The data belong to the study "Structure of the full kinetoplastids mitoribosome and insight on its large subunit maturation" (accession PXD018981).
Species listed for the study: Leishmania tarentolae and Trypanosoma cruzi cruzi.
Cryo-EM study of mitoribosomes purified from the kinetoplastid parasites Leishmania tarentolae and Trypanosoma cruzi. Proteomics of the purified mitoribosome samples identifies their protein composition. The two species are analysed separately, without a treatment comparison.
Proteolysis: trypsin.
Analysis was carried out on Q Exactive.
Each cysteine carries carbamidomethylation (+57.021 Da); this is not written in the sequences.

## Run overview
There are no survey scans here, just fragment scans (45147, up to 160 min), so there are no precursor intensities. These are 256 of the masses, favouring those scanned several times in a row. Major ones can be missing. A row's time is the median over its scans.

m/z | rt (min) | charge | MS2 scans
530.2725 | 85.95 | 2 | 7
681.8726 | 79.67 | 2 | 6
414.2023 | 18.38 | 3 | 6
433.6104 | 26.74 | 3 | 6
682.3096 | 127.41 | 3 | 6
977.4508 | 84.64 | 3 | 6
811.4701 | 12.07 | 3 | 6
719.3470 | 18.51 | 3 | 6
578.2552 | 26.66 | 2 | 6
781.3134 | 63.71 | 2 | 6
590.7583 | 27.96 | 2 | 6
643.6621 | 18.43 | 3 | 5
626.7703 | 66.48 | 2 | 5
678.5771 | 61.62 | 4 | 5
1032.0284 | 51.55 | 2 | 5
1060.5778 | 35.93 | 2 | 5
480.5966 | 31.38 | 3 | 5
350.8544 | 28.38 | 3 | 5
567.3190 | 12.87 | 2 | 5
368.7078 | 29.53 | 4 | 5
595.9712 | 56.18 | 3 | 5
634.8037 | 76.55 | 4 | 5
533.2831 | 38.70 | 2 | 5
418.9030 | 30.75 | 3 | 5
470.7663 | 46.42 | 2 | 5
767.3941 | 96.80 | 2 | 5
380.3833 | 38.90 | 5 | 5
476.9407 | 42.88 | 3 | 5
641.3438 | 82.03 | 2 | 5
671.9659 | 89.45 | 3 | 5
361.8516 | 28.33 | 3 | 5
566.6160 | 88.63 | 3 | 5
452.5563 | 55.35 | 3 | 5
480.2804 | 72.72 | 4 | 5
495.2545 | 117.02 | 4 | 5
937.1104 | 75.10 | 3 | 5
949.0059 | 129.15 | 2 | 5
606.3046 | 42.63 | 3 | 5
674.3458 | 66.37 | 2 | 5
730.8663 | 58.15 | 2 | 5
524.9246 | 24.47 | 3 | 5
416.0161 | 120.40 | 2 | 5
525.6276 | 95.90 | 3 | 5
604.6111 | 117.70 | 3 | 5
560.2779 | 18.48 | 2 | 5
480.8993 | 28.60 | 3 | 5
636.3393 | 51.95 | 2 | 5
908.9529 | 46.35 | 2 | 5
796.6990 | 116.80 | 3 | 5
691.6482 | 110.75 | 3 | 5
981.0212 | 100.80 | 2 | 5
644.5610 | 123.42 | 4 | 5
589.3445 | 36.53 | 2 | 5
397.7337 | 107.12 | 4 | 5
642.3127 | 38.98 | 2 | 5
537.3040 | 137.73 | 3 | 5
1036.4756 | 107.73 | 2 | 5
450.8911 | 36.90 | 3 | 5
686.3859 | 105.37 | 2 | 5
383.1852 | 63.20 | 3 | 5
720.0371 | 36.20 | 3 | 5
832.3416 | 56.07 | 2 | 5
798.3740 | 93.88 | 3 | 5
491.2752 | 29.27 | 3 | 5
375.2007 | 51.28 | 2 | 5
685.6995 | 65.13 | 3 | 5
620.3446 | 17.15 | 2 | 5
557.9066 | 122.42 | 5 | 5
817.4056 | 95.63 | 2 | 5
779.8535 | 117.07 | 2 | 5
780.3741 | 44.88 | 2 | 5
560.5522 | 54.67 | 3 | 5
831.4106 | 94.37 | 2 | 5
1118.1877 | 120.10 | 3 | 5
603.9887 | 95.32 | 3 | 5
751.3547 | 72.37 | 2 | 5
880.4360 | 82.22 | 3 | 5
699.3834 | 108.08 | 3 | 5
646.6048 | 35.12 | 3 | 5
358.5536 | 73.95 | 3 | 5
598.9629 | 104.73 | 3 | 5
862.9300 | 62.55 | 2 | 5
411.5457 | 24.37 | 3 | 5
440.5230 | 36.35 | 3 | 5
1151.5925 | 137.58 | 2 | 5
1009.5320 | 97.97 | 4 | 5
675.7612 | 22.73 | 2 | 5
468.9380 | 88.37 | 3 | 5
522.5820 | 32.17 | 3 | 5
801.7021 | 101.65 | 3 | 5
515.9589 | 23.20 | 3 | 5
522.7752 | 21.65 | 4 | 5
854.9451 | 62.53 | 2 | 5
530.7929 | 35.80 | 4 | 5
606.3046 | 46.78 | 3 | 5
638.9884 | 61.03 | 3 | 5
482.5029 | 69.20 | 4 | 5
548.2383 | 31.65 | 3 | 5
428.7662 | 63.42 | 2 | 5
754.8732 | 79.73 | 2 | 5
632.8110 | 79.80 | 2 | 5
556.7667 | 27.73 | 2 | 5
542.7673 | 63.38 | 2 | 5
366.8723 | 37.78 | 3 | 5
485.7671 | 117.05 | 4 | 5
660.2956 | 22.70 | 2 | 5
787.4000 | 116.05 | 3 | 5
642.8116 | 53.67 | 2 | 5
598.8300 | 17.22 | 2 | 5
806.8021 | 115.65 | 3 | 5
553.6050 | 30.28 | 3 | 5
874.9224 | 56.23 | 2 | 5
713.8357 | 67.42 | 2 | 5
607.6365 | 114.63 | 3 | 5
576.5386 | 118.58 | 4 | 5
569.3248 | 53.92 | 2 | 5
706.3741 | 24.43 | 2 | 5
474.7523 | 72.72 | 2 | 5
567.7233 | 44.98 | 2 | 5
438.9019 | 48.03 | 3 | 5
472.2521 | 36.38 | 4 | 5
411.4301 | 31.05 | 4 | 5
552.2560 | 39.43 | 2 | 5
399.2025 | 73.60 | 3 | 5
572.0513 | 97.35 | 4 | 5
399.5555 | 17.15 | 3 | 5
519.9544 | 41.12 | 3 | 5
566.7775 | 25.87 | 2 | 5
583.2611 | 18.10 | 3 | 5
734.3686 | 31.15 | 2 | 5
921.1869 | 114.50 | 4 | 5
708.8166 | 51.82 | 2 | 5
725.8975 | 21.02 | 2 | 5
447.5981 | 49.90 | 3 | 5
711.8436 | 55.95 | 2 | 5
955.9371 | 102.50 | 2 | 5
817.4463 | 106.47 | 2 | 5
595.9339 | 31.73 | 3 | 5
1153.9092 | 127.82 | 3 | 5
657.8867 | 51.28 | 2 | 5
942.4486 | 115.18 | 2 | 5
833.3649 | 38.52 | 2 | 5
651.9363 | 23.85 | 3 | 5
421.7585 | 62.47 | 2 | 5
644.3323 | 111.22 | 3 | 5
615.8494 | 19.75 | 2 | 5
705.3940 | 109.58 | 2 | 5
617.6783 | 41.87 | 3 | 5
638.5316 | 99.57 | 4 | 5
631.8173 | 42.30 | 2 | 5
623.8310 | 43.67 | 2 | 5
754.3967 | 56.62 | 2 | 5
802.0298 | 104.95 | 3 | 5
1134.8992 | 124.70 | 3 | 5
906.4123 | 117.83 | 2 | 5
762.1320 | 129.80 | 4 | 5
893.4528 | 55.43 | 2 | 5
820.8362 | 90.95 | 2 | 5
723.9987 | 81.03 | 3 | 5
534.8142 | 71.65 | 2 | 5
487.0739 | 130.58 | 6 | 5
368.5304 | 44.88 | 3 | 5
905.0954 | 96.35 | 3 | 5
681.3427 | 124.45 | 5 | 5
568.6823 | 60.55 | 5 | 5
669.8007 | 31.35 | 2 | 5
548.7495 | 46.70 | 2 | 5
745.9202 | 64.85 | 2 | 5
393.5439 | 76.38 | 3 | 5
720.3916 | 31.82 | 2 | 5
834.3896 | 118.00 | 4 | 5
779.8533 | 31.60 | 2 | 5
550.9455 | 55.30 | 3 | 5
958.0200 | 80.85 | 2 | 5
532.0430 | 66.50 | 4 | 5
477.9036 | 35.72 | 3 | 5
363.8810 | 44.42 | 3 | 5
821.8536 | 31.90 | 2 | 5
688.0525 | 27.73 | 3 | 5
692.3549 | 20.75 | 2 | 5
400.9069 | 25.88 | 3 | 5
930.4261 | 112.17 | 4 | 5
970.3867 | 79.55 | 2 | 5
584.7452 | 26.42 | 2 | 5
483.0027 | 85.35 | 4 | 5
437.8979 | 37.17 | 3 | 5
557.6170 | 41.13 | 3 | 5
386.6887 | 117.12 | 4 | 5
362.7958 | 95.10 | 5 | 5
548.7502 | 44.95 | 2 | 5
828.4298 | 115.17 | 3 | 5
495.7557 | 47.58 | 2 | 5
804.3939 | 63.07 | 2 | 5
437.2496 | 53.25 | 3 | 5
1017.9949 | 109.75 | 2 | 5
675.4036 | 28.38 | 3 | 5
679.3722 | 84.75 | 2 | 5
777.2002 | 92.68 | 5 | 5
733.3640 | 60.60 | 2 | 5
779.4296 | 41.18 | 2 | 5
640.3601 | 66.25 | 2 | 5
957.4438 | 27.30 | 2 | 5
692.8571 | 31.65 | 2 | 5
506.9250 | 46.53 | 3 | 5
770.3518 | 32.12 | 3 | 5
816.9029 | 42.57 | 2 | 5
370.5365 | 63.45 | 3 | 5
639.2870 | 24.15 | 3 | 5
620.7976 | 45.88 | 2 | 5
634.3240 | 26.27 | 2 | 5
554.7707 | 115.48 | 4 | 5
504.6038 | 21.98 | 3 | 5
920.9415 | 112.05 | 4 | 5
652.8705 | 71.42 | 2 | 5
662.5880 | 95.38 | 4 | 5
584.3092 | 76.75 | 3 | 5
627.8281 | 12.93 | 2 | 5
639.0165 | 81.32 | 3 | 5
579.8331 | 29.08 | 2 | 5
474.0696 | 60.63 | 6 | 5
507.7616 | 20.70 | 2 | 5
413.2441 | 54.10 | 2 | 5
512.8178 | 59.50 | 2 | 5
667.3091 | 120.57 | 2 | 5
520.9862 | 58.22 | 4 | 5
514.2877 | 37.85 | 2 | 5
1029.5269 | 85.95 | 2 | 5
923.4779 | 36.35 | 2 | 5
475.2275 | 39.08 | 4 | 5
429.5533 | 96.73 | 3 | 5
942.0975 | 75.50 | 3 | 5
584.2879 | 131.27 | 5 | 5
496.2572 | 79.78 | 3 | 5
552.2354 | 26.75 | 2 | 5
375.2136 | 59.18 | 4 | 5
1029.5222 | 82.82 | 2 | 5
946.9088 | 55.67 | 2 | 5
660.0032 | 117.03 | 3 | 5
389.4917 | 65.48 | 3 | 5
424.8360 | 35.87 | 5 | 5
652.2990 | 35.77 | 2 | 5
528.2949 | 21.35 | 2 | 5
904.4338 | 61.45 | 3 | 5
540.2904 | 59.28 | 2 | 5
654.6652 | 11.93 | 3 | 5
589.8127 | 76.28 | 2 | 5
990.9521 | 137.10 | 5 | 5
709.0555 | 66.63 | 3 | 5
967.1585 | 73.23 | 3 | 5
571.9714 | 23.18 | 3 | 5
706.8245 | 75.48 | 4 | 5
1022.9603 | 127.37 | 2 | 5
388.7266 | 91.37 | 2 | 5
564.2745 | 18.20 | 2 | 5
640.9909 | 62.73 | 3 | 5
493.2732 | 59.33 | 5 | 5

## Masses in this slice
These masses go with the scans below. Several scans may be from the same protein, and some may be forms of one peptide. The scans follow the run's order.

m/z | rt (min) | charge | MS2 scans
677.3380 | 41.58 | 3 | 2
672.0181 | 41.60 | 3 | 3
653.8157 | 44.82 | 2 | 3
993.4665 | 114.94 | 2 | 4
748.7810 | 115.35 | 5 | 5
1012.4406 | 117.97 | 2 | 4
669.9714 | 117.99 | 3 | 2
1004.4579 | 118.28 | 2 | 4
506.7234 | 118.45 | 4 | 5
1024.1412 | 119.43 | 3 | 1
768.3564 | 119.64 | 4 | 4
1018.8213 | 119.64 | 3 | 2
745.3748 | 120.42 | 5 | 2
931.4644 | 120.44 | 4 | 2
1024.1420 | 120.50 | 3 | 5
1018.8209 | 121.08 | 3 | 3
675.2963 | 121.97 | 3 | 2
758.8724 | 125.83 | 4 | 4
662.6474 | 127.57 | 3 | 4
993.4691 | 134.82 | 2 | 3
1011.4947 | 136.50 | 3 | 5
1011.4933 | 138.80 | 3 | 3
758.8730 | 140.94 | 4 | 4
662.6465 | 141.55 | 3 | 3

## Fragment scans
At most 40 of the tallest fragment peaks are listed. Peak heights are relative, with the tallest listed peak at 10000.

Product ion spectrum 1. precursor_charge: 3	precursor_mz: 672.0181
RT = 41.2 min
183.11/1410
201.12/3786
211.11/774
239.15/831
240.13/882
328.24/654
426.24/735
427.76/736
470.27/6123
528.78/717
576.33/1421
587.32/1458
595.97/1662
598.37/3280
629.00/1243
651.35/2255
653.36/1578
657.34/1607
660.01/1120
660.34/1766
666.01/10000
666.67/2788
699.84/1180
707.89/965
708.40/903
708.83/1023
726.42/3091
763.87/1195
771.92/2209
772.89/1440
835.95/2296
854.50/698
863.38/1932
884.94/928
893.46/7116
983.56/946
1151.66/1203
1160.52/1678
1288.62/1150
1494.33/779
Best match: no peptide assigned

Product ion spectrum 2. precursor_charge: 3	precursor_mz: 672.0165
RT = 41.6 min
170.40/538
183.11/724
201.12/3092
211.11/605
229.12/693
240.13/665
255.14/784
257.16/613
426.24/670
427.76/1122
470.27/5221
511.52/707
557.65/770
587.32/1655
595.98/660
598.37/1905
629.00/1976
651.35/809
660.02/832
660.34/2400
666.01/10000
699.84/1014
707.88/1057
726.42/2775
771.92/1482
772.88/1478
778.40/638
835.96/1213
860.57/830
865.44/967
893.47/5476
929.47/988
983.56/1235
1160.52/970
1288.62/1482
Best match: EVDQQLQPAEKQKPTPR with a sodium ion in place of a proton (+21.982 Da) (unlocalised)
Chance of being right: 90%
From: Pyruvate dehydrogenase E1 component subunit alpha (C3747_2g671, O96865, Trypanosoma cruzi)
Assigned peaks:
mz,ion
470.27,y4
598.37,y5
726.42,y6
427.76,y7^2
587.32,y10^2
651.35,y11^2
707.88,y12^2
771.92,y13^2
835.96,y14^2
893.47,y15^2
595.98,y15^3
629.00,y16^3
229.12,b2
1160.52,b10
1288.62,b11
772.88,b13^2
255.14,y2-17
211.11,b2-18
699.84,b12-18^2
201.12,a2
666.01,p-18^3

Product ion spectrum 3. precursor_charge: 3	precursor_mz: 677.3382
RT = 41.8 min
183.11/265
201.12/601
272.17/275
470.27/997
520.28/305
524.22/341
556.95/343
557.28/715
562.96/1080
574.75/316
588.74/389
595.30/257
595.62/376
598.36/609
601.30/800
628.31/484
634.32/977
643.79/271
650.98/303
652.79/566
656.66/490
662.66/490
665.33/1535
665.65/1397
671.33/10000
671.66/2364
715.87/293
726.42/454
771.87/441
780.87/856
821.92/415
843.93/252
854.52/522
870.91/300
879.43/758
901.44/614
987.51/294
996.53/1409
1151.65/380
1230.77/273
Relative to scan 2, this peptide measures about 15.97 Da heavier. Shared peaks include scan 2's y4, y5 and y6. Shifted by that mass, divided by the ion's charge: scan 2's b13^2 to 780.87, y10^2 to 595.30, y12^2 to 715.87, y14^2 to 843.93, y15^2 to 901.44.
Best match: EVDQQLQPAEKQKPTPR, carrying a calcium ion in place of two protons (+37.947 Da) at an undetermined site
Chance of being right: 90%
From: Pyruvate dehydrogenase E1 component subunit alpha (C3747_2g671, O96865, Trypanosoma cruzi)
Assigned peaks:
mz,ion
272.17,y2
470.27,y4
598.36,y5
726.42,y6
854.52,y7
595.30,y10^2
715.87,y12^2
843.93,y14^2
562.96,y14^3
901.44,y15^2
601.30,y15^3
634.32,y16^3
652.79,b11^2
780.87,b13^2
643.79,b11-18^2
771.87,b13-18^2
870.91,b15-18^2
201.12,a2
671.33,p-18^3
671.66,p-17^3

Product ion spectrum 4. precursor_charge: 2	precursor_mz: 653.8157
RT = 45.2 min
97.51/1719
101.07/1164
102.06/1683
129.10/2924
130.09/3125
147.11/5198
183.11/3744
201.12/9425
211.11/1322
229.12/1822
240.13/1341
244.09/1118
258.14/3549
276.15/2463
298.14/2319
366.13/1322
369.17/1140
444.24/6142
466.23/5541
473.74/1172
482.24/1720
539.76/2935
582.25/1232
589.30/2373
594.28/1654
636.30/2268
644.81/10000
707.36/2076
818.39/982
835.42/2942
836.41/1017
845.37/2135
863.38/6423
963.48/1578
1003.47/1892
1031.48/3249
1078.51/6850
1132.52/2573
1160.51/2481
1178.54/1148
Compared with scan 2, the neutral mass is about 707.41 Da lighter. The peaks in common include scan 2's b2 and b10. Moved by the same mass, divided by the ion's charge: that scan's y14^2 to 482.24 (y8^2 here), y15^2 to 539.76 (y9^2 here).
Best match: EVDQQLQPAEK with a sodium ion in place of a proton (+21.982 Da) (unlocalised)
Chance of being right: 90%
From: Pyruvate dehydrogenase E1 component subunit alpha (C3747_2g671, O96865, Trypanosoma cruzi)
Assigned peaks:
mz,ion
147.11,y1
298.14,y2
369.17,y3
466.23,y4
594.28,y5
707.36,y6
835.42,y7
963.48,y8
482.24,y8^2
1078.51,y9
539.76,y9^2
589.30,y10^2
229.12,b2
1160.51,b10
129.10,y1-18
130.09,y1-17
818.39,y7-17
473.74,y8-17^2
211.11,b2-18
582.25,b5-18
102.06,a1
201.12,a2
1132.52,a10
644.81,p-18^2
244.09,internal DQ
101.07,immonium Q

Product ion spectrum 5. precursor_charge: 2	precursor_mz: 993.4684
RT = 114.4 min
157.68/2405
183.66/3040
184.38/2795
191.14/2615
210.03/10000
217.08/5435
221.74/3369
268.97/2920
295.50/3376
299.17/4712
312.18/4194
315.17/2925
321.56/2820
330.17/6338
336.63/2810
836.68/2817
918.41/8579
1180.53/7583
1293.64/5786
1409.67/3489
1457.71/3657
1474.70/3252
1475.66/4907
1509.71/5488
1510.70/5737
Best match: SELFTDIYVGEQYEHR
Chance of being right: 90%
From: Pyruvate dehydrogenase E1 component subunit alpha (C3747_2g671, O96865, Trypanosoma cruzi)
Assigned peaks:
mz,ion
312.18,y2
918.41,y7
1180.53,y9
1293.64,y10
1509.71,y12
217.08,b2
330.17,b3

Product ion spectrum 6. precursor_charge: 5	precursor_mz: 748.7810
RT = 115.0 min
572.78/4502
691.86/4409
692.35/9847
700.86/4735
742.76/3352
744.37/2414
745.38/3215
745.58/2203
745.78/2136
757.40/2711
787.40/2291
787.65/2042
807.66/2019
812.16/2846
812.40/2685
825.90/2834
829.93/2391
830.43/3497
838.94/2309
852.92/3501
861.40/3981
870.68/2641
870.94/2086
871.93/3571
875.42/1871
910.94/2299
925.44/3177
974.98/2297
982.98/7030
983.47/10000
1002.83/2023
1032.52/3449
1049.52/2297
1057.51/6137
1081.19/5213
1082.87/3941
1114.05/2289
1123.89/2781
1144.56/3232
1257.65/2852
Best match: QKPTPRSELFTDIYVGEQYEHRTTQGTVYAKP
Chance of being right: 60%
From: Pyruvate dehydrogenase E1 component subunit alpha (C3747_2g671, O96865, Trypanosoma cruzi), if the peptide is right
Assigned peaks:
mz,ion
825.90,y14^2
982.98,y17^2
1032.52,y18^2
1114.05,y19^2
700.86,b12^2
757.40,b13^2
838.94,b14^2
691.86,b12-18^2
692.35,b12-17^2
829.93,b14-18^2
830.43,b14-17^2
745.38,p-17^5
745.58,p-17^5 13C
745.78,p-17^5 13C2
983.47,y17^2 13C

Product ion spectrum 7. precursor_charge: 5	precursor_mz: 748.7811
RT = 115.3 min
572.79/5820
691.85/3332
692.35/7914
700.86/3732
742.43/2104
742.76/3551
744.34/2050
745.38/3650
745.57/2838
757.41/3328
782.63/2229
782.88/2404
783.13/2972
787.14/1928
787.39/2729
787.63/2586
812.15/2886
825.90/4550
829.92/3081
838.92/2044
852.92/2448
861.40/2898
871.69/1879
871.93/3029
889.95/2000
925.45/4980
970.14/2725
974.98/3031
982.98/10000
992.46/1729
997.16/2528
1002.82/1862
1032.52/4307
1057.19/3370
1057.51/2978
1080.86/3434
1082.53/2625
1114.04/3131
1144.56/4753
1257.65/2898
Best match: QKPTPRSELFTDIYVGEQYEHRTTQGTVYAKP
Chance of being right: 60%
From: Pyruvate dehydrogenase E1 component subunit alpha (C3747_2g671, O96865, Trypanosoma cruzi), if the peptide is right
Assigned peaks:
mz,ion
889.95,y15^2
982.98,y17^2
1032.52,y18^2
1114.04,y19^2
700.86,b12^2
757.41,b13^2
838.92,b14^2
691.85,b12-18^2
692.35,b12-17^2
829.92,b14-18^2
745.38,p-17^5
745.57,p-17^5 13C

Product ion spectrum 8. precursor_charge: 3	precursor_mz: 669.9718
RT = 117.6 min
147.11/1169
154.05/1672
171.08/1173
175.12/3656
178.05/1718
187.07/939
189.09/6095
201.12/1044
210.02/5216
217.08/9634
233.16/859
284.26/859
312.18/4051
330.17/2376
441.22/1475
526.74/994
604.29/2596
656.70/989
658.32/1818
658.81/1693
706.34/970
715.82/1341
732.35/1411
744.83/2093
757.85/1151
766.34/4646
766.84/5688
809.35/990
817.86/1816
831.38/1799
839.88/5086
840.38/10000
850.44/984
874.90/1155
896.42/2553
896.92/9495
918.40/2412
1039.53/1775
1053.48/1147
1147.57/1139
Compared with scan 5, this peptide measures about 21.97 Da heavier. Shared peaks include scan 5's b2, b3, y2 and y7.
Best match: SELFTDIYVGEQYEHR with a sodium ion in place of a proton (+21.982 Da); the site is not settled
Chance of being right: 90%
From: Pyruvate dehydrogenase E1 component subunit alpha (C3747_2g671, O96865, Trypanosoma cruzi)
Assigned peaks:
mz,ion
175.12,y1
312.18,y2
441.22,y3
604.29,y4
732.35,y5
918.40,y7
715.82,y11^2
766.34,y12^2
839.88,y13^2
896.42,y14^2
217.08,b2
330.17,b3
189.09,a2
187.07,internal GE
840.38,y13^2 13C

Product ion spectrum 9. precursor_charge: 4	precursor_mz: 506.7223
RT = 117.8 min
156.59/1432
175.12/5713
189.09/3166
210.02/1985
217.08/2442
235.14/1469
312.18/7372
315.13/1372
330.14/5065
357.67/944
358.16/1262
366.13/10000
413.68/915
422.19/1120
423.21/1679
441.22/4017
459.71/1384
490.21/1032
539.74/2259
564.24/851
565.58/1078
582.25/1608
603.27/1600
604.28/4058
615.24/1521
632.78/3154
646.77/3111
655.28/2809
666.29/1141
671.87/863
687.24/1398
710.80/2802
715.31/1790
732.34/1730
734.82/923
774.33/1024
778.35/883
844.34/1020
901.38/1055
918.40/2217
Relative to scan 5, the neutral mass is about 37.94 Da heavier. Shared peaks include that scan's b2, y2 and y7.
Best match: SELFTDIYVGEQYEHR with a calcium ion in place of two protons (+37.947 Da); the site is not settled
Chance of being right: 90%
From: Pyruvate dehydrogenase E1 component subunit alpha (C3747_2g671, O96865, Trypanosoma cruzi)
Assigned peaks:
mz,ion
175.12,y1
312.18,y2
156.59,y2^2
441.22,y3
604.28,y4
732.34,y5
918.40,y7
459.71,y7^2
774.33,y12^2
565.58,y13^3
603.27,y14^3
217.08,b2
844.34,b7
423.21,y3-18
715.31,y5-17
357.67,y5-18^2
358.16,y5-17^2
422.19,y6-18^2
901.38,y7-17
582.25,y9-17^2
189.09,a2
315.13,internal GEQ

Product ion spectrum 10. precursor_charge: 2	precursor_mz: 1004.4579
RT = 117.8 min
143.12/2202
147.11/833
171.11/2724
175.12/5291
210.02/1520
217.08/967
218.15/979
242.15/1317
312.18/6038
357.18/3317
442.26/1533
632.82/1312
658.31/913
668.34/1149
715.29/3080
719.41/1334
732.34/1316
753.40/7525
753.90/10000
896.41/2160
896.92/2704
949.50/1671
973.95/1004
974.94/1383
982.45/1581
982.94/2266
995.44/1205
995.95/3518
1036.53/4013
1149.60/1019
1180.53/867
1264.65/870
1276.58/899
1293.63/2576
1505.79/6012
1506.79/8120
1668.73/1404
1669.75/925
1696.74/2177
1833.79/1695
Best match: SELFTDIYVGEQYEHR + a sodium ion in place of a proton (+21.982 Da) (site open)
Chance of being right: 40%
From: Pyruvate dehydrogenase E1 component subunit alpha (C3747_2g671, O96865, Trypanosoma cruzi), if the peptide is right
Assigned peaks:
mz,ion
175.12,y1
312.18,y2
732.34,y5
1180.53,y9
1293.63,y10
896.41,y14^2
217.08,b2
715.29,b6
1276.58,b11
1696.74,b14
1833.79,b15
1668.73,a14
995.44,p-18^2
995.95,p-17^2
896.92,y14^2 13C

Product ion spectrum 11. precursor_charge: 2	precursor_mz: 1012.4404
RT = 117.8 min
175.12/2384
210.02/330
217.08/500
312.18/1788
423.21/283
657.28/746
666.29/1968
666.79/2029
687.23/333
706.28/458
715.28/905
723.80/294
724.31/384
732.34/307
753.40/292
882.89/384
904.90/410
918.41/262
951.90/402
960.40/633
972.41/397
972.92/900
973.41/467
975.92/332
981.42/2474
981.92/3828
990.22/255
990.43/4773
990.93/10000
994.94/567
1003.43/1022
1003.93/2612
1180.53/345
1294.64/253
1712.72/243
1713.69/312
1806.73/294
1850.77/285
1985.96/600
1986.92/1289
Best match: SELFTDIYVGEQYEHR with a calcium ion in place of two protons (+37.947 Da); the site is not settled
Chance of being right: 40%
From: Pyruvate dehydrogenase E1 component subunit alpha (C3747_2g671, O96865, Trypanosoma cruzi), if the peptide is right
Assigned peaks:
mz,ion
175.12,y1
312.18,y2
732.34,y5
918.41,y7
1180.53,y9
723.80,y11^2
217.08,b2
423.21,y3-18
715.28,y11-17^2
960.40,y15-17^2
1003.43,p-18^2
1003.93,p-17^2

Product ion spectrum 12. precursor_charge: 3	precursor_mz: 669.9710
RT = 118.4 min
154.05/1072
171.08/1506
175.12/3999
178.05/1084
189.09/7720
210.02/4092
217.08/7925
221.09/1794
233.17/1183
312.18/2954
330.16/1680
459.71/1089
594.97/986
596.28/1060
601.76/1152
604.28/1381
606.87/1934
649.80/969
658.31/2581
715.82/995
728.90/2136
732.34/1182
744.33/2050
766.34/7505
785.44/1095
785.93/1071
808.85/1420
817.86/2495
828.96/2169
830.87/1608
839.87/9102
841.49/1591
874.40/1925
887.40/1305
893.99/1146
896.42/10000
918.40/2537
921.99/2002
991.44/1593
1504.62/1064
Best match: no confident match

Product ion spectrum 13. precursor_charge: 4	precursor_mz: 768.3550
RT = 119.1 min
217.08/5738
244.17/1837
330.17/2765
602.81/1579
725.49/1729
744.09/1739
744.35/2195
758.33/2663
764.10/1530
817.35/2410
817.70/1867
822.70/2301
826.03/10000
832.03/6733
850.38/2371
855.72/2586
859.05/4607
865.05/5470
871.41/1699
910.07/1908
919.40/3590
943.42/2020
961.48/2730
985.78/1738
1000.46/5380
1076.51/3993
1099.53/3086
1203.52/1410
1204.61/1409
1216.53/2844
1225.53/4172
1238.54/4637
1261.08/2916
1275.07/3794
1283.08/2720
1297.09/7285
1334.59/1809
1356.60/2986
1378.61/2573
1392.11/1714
Best match: unassigned

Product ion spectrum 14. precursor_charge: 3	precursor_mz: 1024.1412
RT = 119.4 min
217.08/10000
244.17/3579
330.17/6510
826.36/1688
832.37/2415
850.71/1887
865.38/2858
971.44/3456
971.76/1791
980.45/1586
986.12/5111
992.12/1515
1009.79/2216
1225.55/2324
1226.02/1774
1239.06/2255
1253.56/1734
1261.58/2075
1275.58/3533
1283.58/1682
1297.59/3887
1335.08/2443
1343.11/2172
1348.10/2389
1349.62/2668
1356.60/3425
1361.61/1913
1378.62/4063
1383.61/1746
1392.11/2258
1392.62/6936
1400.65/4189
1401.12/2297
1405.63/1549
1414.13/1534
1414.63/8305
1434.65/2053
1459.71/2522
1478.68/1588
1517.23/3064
Best match: SELFTDIYVGEQYEHRTTQGTVYAKP with a calcium ion in place of two protons (+37.947 Da) (unlocalised)
Chance of being right: 40%
From: Pyruvate dehydrogenase E1 component subunit alpha (C3747_2g671, O96865, Trypanosoma cruzi), if the peptide is right
Assigned peaks:
mz,ion
244.17,y2
1297.59,y22^2
217.08,b2
330.17,b3
1378.62,b23^2
1414.13,b24^2

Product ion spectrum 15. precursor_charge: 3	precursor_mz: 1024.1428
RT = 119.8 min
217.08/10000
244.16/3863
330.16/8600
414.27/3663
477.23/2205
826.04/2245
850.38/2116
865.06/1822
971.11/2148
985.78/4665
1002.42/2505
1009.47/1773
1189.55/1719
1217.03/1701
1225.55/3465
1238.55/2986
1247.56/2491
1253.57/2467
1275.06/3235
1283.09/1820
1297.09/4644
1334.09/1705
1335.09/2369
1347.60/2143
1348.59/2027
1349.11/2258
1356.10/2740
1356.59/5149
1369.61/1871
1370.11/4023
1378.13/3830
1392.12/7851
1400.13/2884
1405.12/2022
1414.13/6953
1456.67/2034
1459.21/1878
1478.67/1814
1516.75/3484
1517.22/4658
Best match: SELFTDIYVGEQYEHRTTQGTVYAKP + a calcium ion in place of two protons (+37.947 Da) (site open)
Chance of being right: 40%
From: Pyruvate dehydrogenase E1 component subunit alpha (C3747_2g671, O96865, Trypanosoma cruzi), if the peptide is right
Assigned peaks:
mz,ion
244.16,y2
1189.55,y20^2
217.08,b2
330.16,b3
477.23,b4
1297.09,b22^2
1414.13,b24^2
1238.55,b21-18^2
1369.61,b23-18^2
1405.12,b24-18^2
1370.11,b23-18^2 13C

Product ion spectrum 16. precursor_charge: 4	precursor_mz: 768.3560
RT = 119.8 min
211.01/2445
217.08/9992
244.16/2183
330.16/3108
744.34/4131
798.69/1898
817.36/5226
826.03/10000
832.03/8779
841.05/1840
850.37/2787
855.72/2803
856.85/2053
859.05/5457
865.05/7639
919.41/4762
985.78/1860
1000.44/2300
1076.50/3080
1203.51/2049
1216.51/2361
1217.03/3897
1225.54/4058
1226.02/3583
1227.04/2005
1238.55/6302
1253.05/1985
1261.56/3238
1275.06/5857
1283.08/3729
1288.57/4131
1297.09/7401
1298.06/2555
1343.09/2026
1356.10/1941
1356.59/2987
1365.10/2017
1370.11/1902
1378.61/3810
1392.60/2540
Best match: no peptide assigned

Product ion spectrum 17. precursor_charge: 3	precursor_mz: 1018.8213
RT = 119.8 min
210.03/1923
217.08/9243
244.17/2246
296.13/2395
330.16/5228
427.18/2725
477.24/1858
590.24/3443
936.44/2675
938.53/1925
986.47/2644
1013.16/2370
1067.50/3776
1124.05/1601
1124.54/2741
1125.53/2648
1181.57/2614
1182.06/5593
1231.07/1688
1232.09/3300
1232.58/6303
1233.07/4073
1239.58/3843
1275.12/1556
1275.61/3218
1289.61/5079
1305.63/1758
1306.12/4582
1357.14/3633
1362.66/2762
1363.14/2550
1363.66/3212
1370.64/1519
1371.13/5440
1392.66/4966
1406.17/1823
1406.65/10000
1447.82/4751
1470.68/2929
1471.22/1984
Best match: SELFTDIYVGEQYEHRTTQGTVYAKP with a sodium ion in place of a proton (+21.982 Da) (unlocalised)
Chance of being right: 40%
From: Pyruvate dehydrogenase E1 component subunit alpha (C3747_2g671, O96865, Trypanosoma cruzi), if the peptide is right
Assigned peaks:
mz,ion
244.17,y2
1181.57,y20^2
1289.61,y22^2
1363.14,y23^2
217.08,b2
330.16,b3
477.24,b4
1125.53,b10
1239.58,b21^2
1370.64,b23^2
1406.17,b24^2
1231.07,b21-17^2
1013.16,p-17^3

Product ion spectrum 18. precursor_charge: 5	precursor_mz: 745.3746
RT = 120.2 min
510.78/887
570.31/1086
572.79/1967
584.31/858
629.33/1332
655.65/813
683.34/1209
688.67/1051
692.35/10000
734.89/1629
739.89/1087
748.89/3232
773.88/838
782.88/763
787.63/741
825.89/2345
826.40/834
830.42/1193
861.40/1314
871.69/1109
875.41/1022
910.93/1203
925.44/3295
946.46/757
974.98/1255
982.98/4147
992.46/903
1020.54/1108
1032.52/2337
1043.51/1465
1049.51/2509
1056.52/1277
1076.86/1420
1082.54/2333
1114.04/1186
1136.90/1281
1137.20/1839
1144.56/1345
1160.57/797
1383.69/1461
Best match: (-17.03)-QKPTPRSELFTDIYVGEQYEHRTTQGTVYAKP
Chance of being right: 90%
From: Pyruvate dehydrogenase E1 component subunit alpha (C3747_2g671, O96865, Trypanosoma cruzi)
Assigned peaks:
mz,ion
982.98,y17^2
655.65,y17^3
1032.52,y18^2
688.67,y18^3
1114.04,y19^2
1020.54,b9
510.78,b9^2
584.31,b10^2
1383.69,b12
692.35,b12^2
748.89,b13^2
830.42,b14^2
1049.51,b27^3
1082.54,b28^3
1136.90,b29^3
1160.57,b30^3
683.34,b12-18^2
739.89,b13-18^2

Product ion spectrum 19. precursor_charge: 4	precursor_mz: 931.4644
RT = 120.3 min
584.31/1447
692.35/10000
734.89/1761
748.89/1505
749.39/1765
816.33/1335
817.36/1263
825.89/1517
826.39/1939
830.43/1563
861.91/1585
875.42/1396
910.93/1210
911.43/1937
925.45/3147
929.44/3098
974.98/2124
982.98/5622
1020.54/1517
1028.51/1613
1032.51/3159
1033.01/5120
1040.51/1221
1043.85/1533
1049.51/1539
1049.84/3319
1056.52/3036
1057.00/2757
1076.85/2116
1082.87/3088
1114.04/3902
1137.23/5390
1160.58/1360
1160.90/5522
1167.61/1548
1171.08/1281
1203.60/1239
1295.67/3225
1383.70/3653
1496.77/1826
The same neutral mass as scan 18, in a different charge state and at about the same time. Shared peaks include that scan's b12^2, b13^2, b14^2, b27^3, b30^3, y17^2, y18^2 and y19^2.
Best match: (-17.03)-QKPTPRSELFTDIYVGEQYEHRTTQGTVYAKP
Chance of being right: 90%
From: Pyruvate dehydrogenase E1 component subunit alpha (C3747_2g671, O96865, Trypanosoma cruzi)
Assigned peaks:
mz,ion
982.98,y17^2
1032.51,y18^2
1114.04,y19^2
1020.54,b9
1167.61,b10
584.31,b10^2
1383.70,b12
692.35,b12^2
1496.77,b13
748.89,b13^2
830.43,b14^2
1049.51,b27^3
1160.58,b30^3
1028.51,b18-17^2
749.39,b13^2 13C
1033.01,y18^2 13C
1049.84,b27^3 13C

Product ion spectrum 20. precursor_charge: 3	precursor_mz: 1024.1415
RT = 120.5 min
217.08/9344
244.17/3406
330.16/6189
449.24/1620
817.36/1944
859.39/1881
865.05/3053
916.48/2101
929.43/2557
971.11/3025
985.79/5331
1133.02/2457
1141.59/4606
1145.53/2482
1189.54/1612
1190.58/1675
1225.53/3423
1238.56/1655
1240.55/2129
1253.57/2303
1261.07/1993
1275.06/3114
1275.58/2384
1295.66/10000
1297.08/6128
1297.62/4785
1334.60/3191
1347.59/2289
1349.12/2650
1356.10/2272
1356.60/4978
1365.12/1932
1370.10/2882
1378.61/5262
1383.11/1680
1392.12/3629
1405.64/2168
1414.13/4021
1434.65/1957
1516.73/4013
Best match: SELFTDIYVGEQYEHRTTQGTVYAKP, carrying a calcium ion in place of two protons (+37.947 Da) at an undetermined site
Chance of being right: 40%
From: Pyruvate dehydrogenase E1 component subunit alpha (C3747_2g671, O96865, Trypanosoma cruzi), if the peptide is right
Assigned peaks:
mz,ion
244.17,y2
1133.02,y19^2
217.08,b2
330.16,b3
1297.08,b22^2
1378.61,b23^2
1414.13,b24^2
1370.10,b23-17^2

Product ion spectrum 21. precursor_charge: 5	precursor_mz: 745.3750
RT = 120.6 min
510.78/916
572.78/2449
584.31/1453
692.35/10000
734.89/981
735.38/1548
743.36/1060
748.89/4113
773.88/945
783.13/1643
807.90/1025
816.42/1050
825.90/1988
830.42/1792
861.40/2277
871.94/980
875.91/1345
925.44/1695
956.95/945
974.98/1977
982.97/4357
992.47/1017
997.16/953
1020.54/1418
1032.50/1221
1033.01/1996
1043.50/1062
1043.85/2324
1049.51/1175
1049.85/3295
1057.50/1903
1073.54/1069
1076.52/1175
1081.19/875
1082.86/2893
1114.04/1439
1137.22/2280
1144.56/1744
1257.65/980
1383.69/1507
The same precursor as scan 18 and at about the same time. The peaks in common include that scan's b12, b12^2, b13^2, b14^2, b27^3, y17^2, y18^2 and y19^2.
Best match: (-17.03)-QKPTPRSELFTDIYVGEQYEHRTTQGTVYAKP
Chance of being right: 60%
From: Pyruvate dehydrogenase E1 component subunit alpha (C3747_2g671, O96865, Trypanosoma cruzi), if the peptide is right
Assigned peaks:
mz,ion
982.97,y17^2
1032.50,y18^2
1114.04,y19^2
1020.54,b9
510.78,b9^2
584.31,b10^2
1383.69,b12
692.35,b12^2
748.89,b13^2
830.42,b14^2
1049.51,b27^3
735.38,y13-18^2
1033.01,y18^2 13C
1049.85,b27^3 13C

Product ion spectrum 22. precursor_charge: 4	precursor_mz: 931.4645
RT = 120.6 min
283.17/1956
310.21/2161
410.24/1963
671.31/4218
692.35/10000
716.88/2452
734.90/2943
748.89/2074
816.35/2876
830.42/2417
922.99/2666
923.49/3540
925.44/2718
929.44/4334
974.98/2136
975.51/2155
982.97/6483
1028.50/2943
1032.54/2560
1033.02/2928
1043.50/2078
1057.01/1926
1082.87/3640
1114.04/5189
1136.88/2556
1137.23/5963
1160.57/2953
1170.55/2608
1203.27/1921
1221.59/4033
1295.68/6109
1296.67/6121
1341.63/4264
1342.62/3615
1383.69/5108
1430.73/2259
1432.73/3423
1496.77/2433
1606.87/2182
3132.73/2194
Best match: Q(-17.03)KPTPRSELFTDIYVGEQYEHRTTQGTVYAKP
Chance of being right: 30%
From: Pyruvate dehydrogenase E1 component subunit alpha (C3747_2g671, O96865, Trypanosoma cruzi), if the peptide is right
Assigned peaks:
mz,ion
982.97,y17^2
1114.04,y19^2
1383.69,b12
692.35,b12^2
1496.77,b13
748.89,b13^2
830.42,b14^2
1136.88,b29^3
1160.57,b30^3
1203.27,b31^3
1028.50,b18-17^2

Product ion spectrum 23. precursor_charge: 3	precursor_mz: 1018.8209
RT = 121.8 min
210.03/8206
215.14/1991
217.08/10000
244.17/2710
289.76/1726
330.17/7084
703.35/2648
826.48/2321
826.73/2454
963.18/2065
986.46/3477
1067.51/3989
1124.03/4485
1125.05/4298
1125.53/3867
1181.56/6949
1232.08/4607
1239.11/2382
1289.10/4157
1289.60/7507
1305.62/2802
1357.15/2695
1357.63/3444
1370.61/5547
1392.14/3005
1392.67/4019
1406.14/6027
Best match: SELFTDIYVGEQYEHRTTQGTVYAKP and a sodium ion in place of a proton (+21.982 Da), position not fixed by the fragments
Chance of being right: 40%
From: Pyruvate dehydrogenase E1 component subunit alpha (C3747_2g671, O96865, Trypanosoma cruzi), if the peptide is right
Assigned peaks:
mz,ion
244.17,y2
1125.05,y19^2
1181.56,y20^2
1239.11,y21^2
1289.60,y22^2
217.08,b2
330.17,b3
1125.53,b10
1289.10,b22^2
1370.61,b23^2
1406.14,b24^2
986.46,b16-18^2

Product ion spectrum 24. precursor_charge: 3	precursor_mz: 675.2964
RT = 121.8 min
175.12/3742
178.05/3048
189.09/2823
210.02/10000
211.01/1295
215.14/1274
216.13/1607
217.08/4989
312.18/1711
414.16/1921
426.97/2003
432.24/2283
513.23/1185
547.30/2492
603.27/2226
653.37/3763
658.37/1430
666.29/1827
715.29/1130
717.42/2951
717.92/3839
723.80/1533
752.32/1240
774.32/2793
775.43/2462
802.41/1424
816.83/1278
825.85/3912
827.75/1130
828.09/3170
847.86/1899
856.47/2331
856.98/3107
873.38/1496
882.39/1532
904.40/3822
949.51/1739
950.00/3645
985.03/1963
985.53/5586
Best match: SELFTDIYVGEQYEHR and a calcium ion in place of two protons (+37.947 Da), position not fixed by the fragments
Chance of being right: 40%
From: Pyruvate dehydrogenase E1 component subunit alpha (C3747_2g671, O96865, Trypanosoma cruzi), if the peptide is right
Assigned peaks:
mz,ion
175.12,y1
312.18,y2
666.29,y10^2
723.80,y11^2
774.32,y12^2
847.86,y13^2
904.40,y14^2
603.27,y14^3
217.08,b2
715.29,y11-17^2
189.09,a2

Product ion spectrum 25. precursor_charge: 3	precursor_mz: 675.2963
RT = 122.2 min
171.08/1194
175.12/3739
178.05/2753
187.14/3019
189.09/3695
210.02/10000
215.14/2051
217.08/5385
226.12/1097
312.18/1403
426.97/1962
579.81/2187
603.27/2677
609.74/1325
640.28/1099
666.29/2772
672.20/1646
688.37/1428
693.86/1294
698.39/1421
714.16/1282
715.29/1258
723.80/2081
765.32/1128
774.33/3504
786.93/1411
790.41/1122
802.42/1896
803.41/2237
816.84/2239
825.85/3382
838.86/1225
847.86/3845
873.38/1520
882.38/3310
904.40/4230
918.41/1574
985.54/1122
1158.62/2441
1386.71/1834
Same neutral mass as scan 9, at another charge, but 4 min later. A modification may sit on another residue here, which would move the fragments between the two sites. Shared peaks include that scan's b2, y1, y2, y12^2 and y14^3.
Best match: SELFTDIYVGEQYEHR with a calcium ion in place of two protons (+37.947 Da) (unlocalised)
Chance of being right: 90%
From: Pyruvate dehydrogenase E1 component subunit alpha (C3747_2g671, O96865, Trypanosoma cruzi)
Assigned peaks:
mz,ion
175.12,y1
312.18,y2
609.74,y9^2
666.29,y10^2
723.80,y11^2
774.33,y12^2
847.86,y13^2
904.40,y14^2
603.27,y14^3
217.08,b2
715.29,y11-17^2
765.32,y12-18^2
838.86,y13-18^2
189.09,a2

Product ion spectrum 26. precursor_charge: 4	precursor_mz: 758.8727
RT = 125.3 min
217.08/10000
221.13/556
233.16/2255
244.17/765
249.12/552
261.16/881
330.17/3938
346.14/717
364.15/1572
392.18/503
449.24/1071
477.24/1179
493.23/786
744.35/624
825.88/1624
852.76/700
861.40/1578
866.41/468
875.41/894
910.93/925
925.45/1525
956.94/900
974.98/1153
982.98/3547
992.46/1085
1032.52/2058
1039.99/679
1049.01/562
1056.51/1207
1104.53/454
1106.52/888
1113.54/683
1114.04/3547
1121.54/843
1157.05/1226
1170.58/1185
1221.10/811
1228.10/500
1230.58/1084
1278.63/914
Relative to scan 19, this peptide measures about 690.37 Da lighter. Shared peaks include that scan's y17^2, y18^2 and y19^2. Shifted by that mass: that scan's b9 to 330.17 (b3 here), b10 to 477.24 (b4 here).
Best match: SELFTDIYVGEQYEHRTTQGTVYAKP
Chance of being right: 90%
From: Pyruvate dehydrogenase E1 component subunit alpha (C3747_2g671, O96865, Trypanosoma cruzi)
Assigned peaks:
mz,ion
244.17,y2
982.98,y17^2
1032.52,y18^2
1114.04,y19^2
1170.58,y20^2
1228.10,y21^2
1278.63,y22^2
852.76,y22^3
217.08,b2
330.17,b3
477.24,b4
449.24,a4
221.13,internal FT-28
233.16,internal LF-28
249.12,internal FT
261.16,internal LF
346.14,internal FTD-18
364.15,internal FTD
392.18,internal DIY
493.23,internal TDIY

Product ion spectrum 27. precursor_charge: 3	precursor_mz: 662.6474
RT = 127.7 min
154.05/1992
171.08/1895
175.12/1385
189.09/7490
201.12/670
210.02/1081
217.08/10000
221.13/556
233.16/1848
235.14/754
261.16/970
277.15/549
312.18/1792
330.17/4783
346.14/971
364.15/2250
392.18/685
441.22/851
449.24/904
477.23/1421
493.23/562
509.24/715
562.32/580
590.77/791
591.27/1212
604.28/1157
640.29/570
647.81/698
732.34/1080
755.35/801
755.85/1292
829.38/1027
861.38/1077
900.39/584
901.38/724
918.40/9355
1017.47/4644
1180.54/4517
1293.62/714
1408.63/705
Same neutral mass as scan 5, in a different charge state, but 13 min later. The peaks in common include scan 5's b2, b3, y2, y7, y9 and y10.
Best match: SELFTDIYVGEQYEHR
Chance of being right: 99%
From: Pyruvate dehydrogenase E1 component subunit alpha (C3747_2g671, O96865, Trypanosoma cruzi)
Assigned peaks:
mz,ion
175.12,y1
312.18,y2
441.22,y3
604.28,y4
732.34,y5
861.38,y6
918.40,y7
1017.47,y8
509.24,y8^2
1180.54,y9
590.77,y9^2
1293.62,y10
755.35,y12^2
217.08,b2
330.17,b3
477.23,b4
900.39,y7-18
901.38,y7-17
189.09,a2
449.24,a4
233.16,internal LF-28
261.16,internal LF
277.15,internal IY
346.14,internal FTD-18
364.15,internal FTD
392.18,internal DIY
493.23,internal TDIY
755.85,y12^2 13C

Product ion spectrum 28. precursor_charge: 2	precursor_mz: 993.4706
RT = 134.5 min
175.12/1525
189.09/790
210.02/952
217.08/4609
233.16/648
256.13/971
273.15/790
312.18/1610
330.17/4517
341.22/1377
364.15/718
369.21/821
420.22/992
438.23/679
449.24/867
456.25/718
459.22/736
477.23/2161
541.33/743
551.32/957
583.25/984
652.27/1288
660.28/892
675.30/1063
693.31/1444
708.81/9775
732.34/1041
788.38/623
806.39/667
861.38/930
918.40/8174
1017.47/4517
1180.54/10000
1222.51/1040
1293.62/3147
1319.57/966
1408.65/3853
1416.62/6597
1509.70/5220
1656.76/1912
Same precursor as scan 5, but 20 min later. Recurring here: scan 5's b2, b3, y2, y7, y9, y10 and y12.
Best match: SELFTDIYVGEQYEHR
Chance of being right: 99%
From: Pyruvate dehydrogenase E1 component subunit alpha (C3747_2g671, O96865, Trypanosoma cruzi)
Assigned peaks:
mz,ion
175.12,y1
312.18,y2
732.34,y5
861.38,y6
918.40,y7
1017.47,y8
1180.54,y9
1293.62,y10
1408.65,y11
1509.70,y12
1656.76,y13
217.08,b2
330.17,b3
477.23,b4
693.31,b6
806.39,b7
459.22,b4-18
675.30,b6-18
788.38,b7-18
189.09,a2
449.24,a4
364.15,internal FTD

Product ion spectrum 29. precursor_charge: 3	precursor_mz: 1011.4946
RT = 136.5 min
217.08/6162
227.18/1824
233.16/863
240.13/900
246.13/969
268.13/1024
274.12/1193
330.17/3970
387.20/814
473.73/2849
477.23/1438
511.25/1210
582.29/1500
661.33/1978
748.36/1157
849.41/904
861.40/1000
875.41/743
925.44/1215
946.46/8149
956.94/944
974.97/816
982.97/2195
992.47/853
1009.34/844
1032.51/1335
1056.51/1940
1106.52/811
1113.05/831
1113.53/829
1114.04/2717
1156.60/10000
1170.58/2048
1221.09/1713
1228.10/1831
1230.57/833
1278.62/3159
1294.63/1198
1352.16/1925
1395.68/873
Same neutral mass as scan 26, at another charge, but 11 min later. Recurring here: that scan's b3, b4, y17^2, y18^2, y19^2, y20^2, y21^2 and y22^2.
Best match: SELFTDIYVGEQYEHRTTQGTVYAKP
Chance of being right: 90%
From: Pyruvate dehydrogenase E1 component subunit alpha (C3747_2g671, O96865, Trypanosoma cruzi)
Assigned peaks:
mz,ion
982.97,y17^2
1032.51,y18^2
1114.04,y19^2
1170.58,y20^2
1228.10,y21^2
1278.62,y22^2
1352.16,y23^2
217.08,b2
330.17,b3
477.23,b4

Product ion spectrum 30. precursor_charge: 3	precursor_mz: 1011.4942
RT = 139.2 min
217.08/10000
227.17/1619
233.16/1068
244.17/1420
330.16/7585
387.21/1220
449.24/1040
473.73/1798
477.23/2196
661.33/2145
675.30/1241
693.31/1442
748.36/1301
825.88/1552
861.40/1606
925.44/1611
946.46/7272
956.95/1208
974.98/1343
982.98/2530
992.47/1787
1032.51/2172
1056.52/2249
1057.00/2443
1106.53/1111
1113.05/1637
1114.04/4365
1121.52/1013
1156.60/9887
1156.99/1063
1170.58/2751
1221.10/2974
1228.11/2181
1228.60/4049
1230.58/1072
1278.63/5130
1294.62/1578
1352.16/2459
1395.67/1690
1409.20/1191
The same neutral mass as scan 26, at another charge, but 14 min later. Shared peaks include scan 26's b4, y2, y17^2, y18^2, y19^2, y20^2, y21^2 and y22^2.
Best match: SELFTDIYVGEQYEHRTTQGTVYAKP
Chance of being right: 90%
From: Pyruvate dehydrogenase E1 component subunit alpha (C3747_2g671, O96865, Trypanosoma cruzi)
Assigned peaks:
mz,ion
244.17,y2
982.98,y17^2
1032.51,y18^2
1114.04,y19^2
1170.58,y20^2
1228.11,y21^2
1278.63,y22^2
1352.16,y23^2
217.08,b2
330.16,b3
477.23,b4
693.31,b6
675.30,b6-18
449.24,a4

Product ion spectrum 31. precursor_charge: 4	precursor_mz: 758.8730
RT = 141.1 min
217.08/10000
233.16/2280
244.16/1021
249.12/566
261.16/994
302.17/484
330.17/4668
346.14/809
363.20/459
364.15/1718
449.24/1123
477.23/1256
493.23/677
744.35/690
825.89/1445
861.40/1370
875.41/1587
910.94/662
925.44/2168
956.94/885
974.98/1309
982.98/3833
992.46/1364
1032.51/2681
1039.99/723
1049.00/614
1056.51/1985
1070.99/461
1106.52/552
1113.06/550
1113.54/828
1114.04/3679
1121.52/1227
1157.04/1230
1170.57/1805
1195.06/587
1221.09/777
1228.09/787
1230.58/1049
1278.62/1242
Same neutral mass as scan 29, at another charge, but 5 min later. Recurring here: scan 29's b3, b4, y17^2, y18^2, y19^2, y20^2, y21^2 and y22^2.
Best match: SELFTDIYVGEQYEHRTTQGTVYAKP
Chance of being right: 90%
From: Pyruvate dehydrogenase E1 component subunit alpha (C3747_2g671, O96865, Trypanosoma cruzi)
Assigned peaks:
mz,ion
244.16,y2
982.98,y17^2
1032.51,y18^2
1114.04,y19^2
1170.57,y20^2
1228.09,y21^2
1278.62,y22^2
217.08,b2
330.17,b3
477.23,b4
302.17,a3
449.24,a4
233.16,internal LF-28
249.12,internal FT
261.16,internal LF
346.14,internal FTD-18
363.20,internal YAK
364.15,internal FTD
493.23,internal TDIY

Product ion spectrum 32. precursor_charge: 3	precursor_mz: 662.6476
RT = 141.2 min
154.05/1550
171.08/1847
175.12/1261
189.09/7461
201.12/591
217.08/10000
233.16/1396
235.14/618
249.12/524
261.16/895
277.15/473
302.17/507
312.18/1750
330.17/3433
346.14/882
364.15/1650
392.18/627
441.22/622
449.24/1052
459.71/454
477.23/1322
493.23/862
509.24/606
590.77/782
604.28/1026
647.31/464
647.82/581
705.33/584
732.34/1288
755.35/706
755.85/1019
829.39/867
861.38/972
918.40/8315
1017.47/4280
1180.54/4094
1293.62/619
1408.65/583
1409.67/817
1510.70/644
The same precursor as scan 27, but 13 min later. Shared peaks include that scan's y6, y7, y8, y8^2, y9, y9^2, y10 and y12^2.
Best match: SELFTDIYVGEQYEHR
Chance of being right: 99%
From: Pyruvate dehydrogenase E1 component subunit alpha (C3747_2g671, O96865, Trypanosoma cruzi)
Assigned peaks:
mz,ion
175.12,y1
312.18,y2
441.22,y3
604.28,y4
732.34,y5
861.38,y6
918.40,y7
459.71,y7^2
1017.47,y8
509.24,y8^2
1180.54,y9
590.77,y9^2
1293.62,y10
647.31,y10^2
1408.65,y11
755.35,y12^2
217.08,b2
330.17,b3
477.23,b4
189.09,a2
302.17,a3
449.24,a4
233.16,internal LF-28
249.12,internal FT
261.16,internal LF
277.15,internal IY
346.14,internal FTD-18
364.15,internal FTD
392.18,internal DIY
647.82,y10^2 13C
755.85,y12^2 13C

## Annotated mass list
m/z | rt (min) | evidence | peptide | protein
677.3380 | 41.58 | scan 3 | EVDQQLQPAEKQKPTPR and a calcium ion in place of two protons (+37.947 Da), position not fixed by the fragments | Pyruvate dehydrogenase E1 component subunit alpha (O96865)
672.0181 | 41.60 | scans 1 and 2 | EVDQQLQPAEKQKPTPR + a sodium ion in place of a proton (+21.982 Da) (site open) | Pyruvate dehydrogenase E1 component subunit alpha (O96865)
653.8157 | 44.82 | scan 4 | EVDQQLQPAEK and a sodium ion in place of a proton (+21.982 Da), position not fixed by the fragments | Pyruvate dehydrogenase E1 component subunit alpha (O96865)
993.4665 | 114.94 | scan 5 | SELFTDIYVGEQYEHR | Pyruvate dehydrogenase E1 component subunit alpha (O96865)
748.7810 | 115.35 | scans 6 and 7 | QKPTPRSELFTDIYVGEQYEHRTTQGTVYAKP (uncertain) | Pyruvate dehydrogenase E1 component subunit alpha (O96865), if the peptide is right
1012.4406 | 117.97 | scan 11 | SELFTDIYVGEQYEHR + a calcium ion in place of two protons (+37.947 Da) (site open) (only a guess) | Pyruvate dehydrogenase E1 component subunit alpha (O96865), if the peptide is right
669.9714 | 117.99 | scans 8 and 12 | SELFTDIYVGEQYEHR with a sodium ion in place of a proton (+21.982 Da) (unlocalised) | Pyruvate dehydrogenase E1 component subunit alpha (O96865)
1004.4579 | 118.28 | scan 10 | SELFTDIYVGEQYEHR plus a sodium ion in place of a proton (+21.982 Da), site not determined (only a guess) | Pyruvate dehydrogenase E1 component subunit alpha (O96865), if the peptide is right
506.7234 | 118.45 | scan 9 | SELFTDIYVGEQYEHR + a calcium ion in place of two protons (+37.947 Da) (site open) | Pyruvate dehydrogenase E1 component subunit alpha (O96865)
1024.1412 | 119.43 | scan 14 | SELFTDIYVGEQYEHRTTQGTVYAKP and a calcium ion in place of two protons (+37.947 Da), position not fixed by the fragments (only a guess) | Pyruvate dehydrogenase E1 component subunit alpha (O96865), if the peptide is right
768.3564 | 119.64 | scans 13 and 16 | unknown | -
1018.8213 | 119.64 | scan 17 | SELFTDIYVGEQYEHRTTQGTVYAKP + a sodium ion in place of a proton (+21.982 Da) (site open) (only a guess) | Pyruvate dehydrogenase E1 component subunit alpha (O96865), if the peptide is right
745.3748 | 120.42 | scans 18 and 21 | (-17.03)-QKPTPRSELFTDIYVGEQYEHRTTQGTVYAKP | Pyruvate dehydrogenase E1 component subunit alpha (O96865)
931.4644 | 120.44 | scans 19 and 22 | (-17.03)-QKPTPRSELFTDIYVGEQYEHRTTQGTVYAKP | Pyruvate dehydrogenase E1 component subunit alpha (O96865)
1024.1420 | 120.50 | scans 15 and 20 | SELFTDIYVGEQYEHRTTQGTVYAKP and a calcium ion in place of two protons (+37.947 Da), position not fixed by the fragments (only a guess) | Pyruvate dehydrogenase E1 component subunit alpha (O96865), if the peptide is right
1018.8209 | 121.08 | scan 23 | SELFTDIYVGEQYEHRTTQGTVYAKP with a sodium ion in place of a proton (+21.982 Da); the site is not settled (only a guess) | Pyruvate dehydrogenase E1 component subunit alpha (O96865), if the peptide is right
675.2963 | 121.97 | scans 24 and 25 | SELFTDIYVGEQYEHR and a calcium ion in place of two protons (+37.947 Da), position not fixed by the fragments | Pyruvate dehydrogenase E1 component subunit alpha (O96865)
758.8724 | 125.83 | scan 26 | SELFTDIYVGEQYEHRTTQGTVYAKP | Pyruvate dehydrogenase E1 component subunit alpha (O96865)
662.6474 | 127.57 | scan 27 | SELFTDIYVGEQYEHR | Pyruvate dehydrogenase E1 component subunit alpha (O96865)
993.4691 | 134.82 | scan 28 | SELFTDIYVGEQYEHR | Pyruvate dehydrogenase E1 component subunit alpha (O96865)
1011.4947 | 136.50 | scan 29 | SELFTDIYVGEQYEHRTTQGTVYAKP | Pyruvate dehydrogenase E1 component subunit alpha (O96865)
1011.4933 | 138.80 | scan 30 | SELFTDIYVGEQYEHRTTQGTVYAKP | Pyruvate dehydrogenase E1 component subunit alpha (O96865)
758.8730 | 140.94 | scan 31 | SELFTDIYVGEQYEHRTTQGTVYAKP | Pyruvate dehydrogenase E1 component subunit alpha (O96865)
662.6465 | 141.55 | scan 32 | SELFTDIYVGEQYEHR | Pyruvate dehydrogenase E1 component subunit alpha (O96865)

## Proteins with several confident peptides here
- Scans 2, 3, 4, 5, 8, 9, 18, 19, 25, 26, 27, 28, 29, 30, 31 and 32: 5 peptides of Pyruvate dehydrogenase E1 component subunit alpha (C3747_2g671, O96865, Trypanosoma cruzi). These scans cover residues 336-378 of its 378 residues. Scans 6, 7, 10, 11, 14, 15, 17, 20, 21, 22, 23 and 24 may belong here too.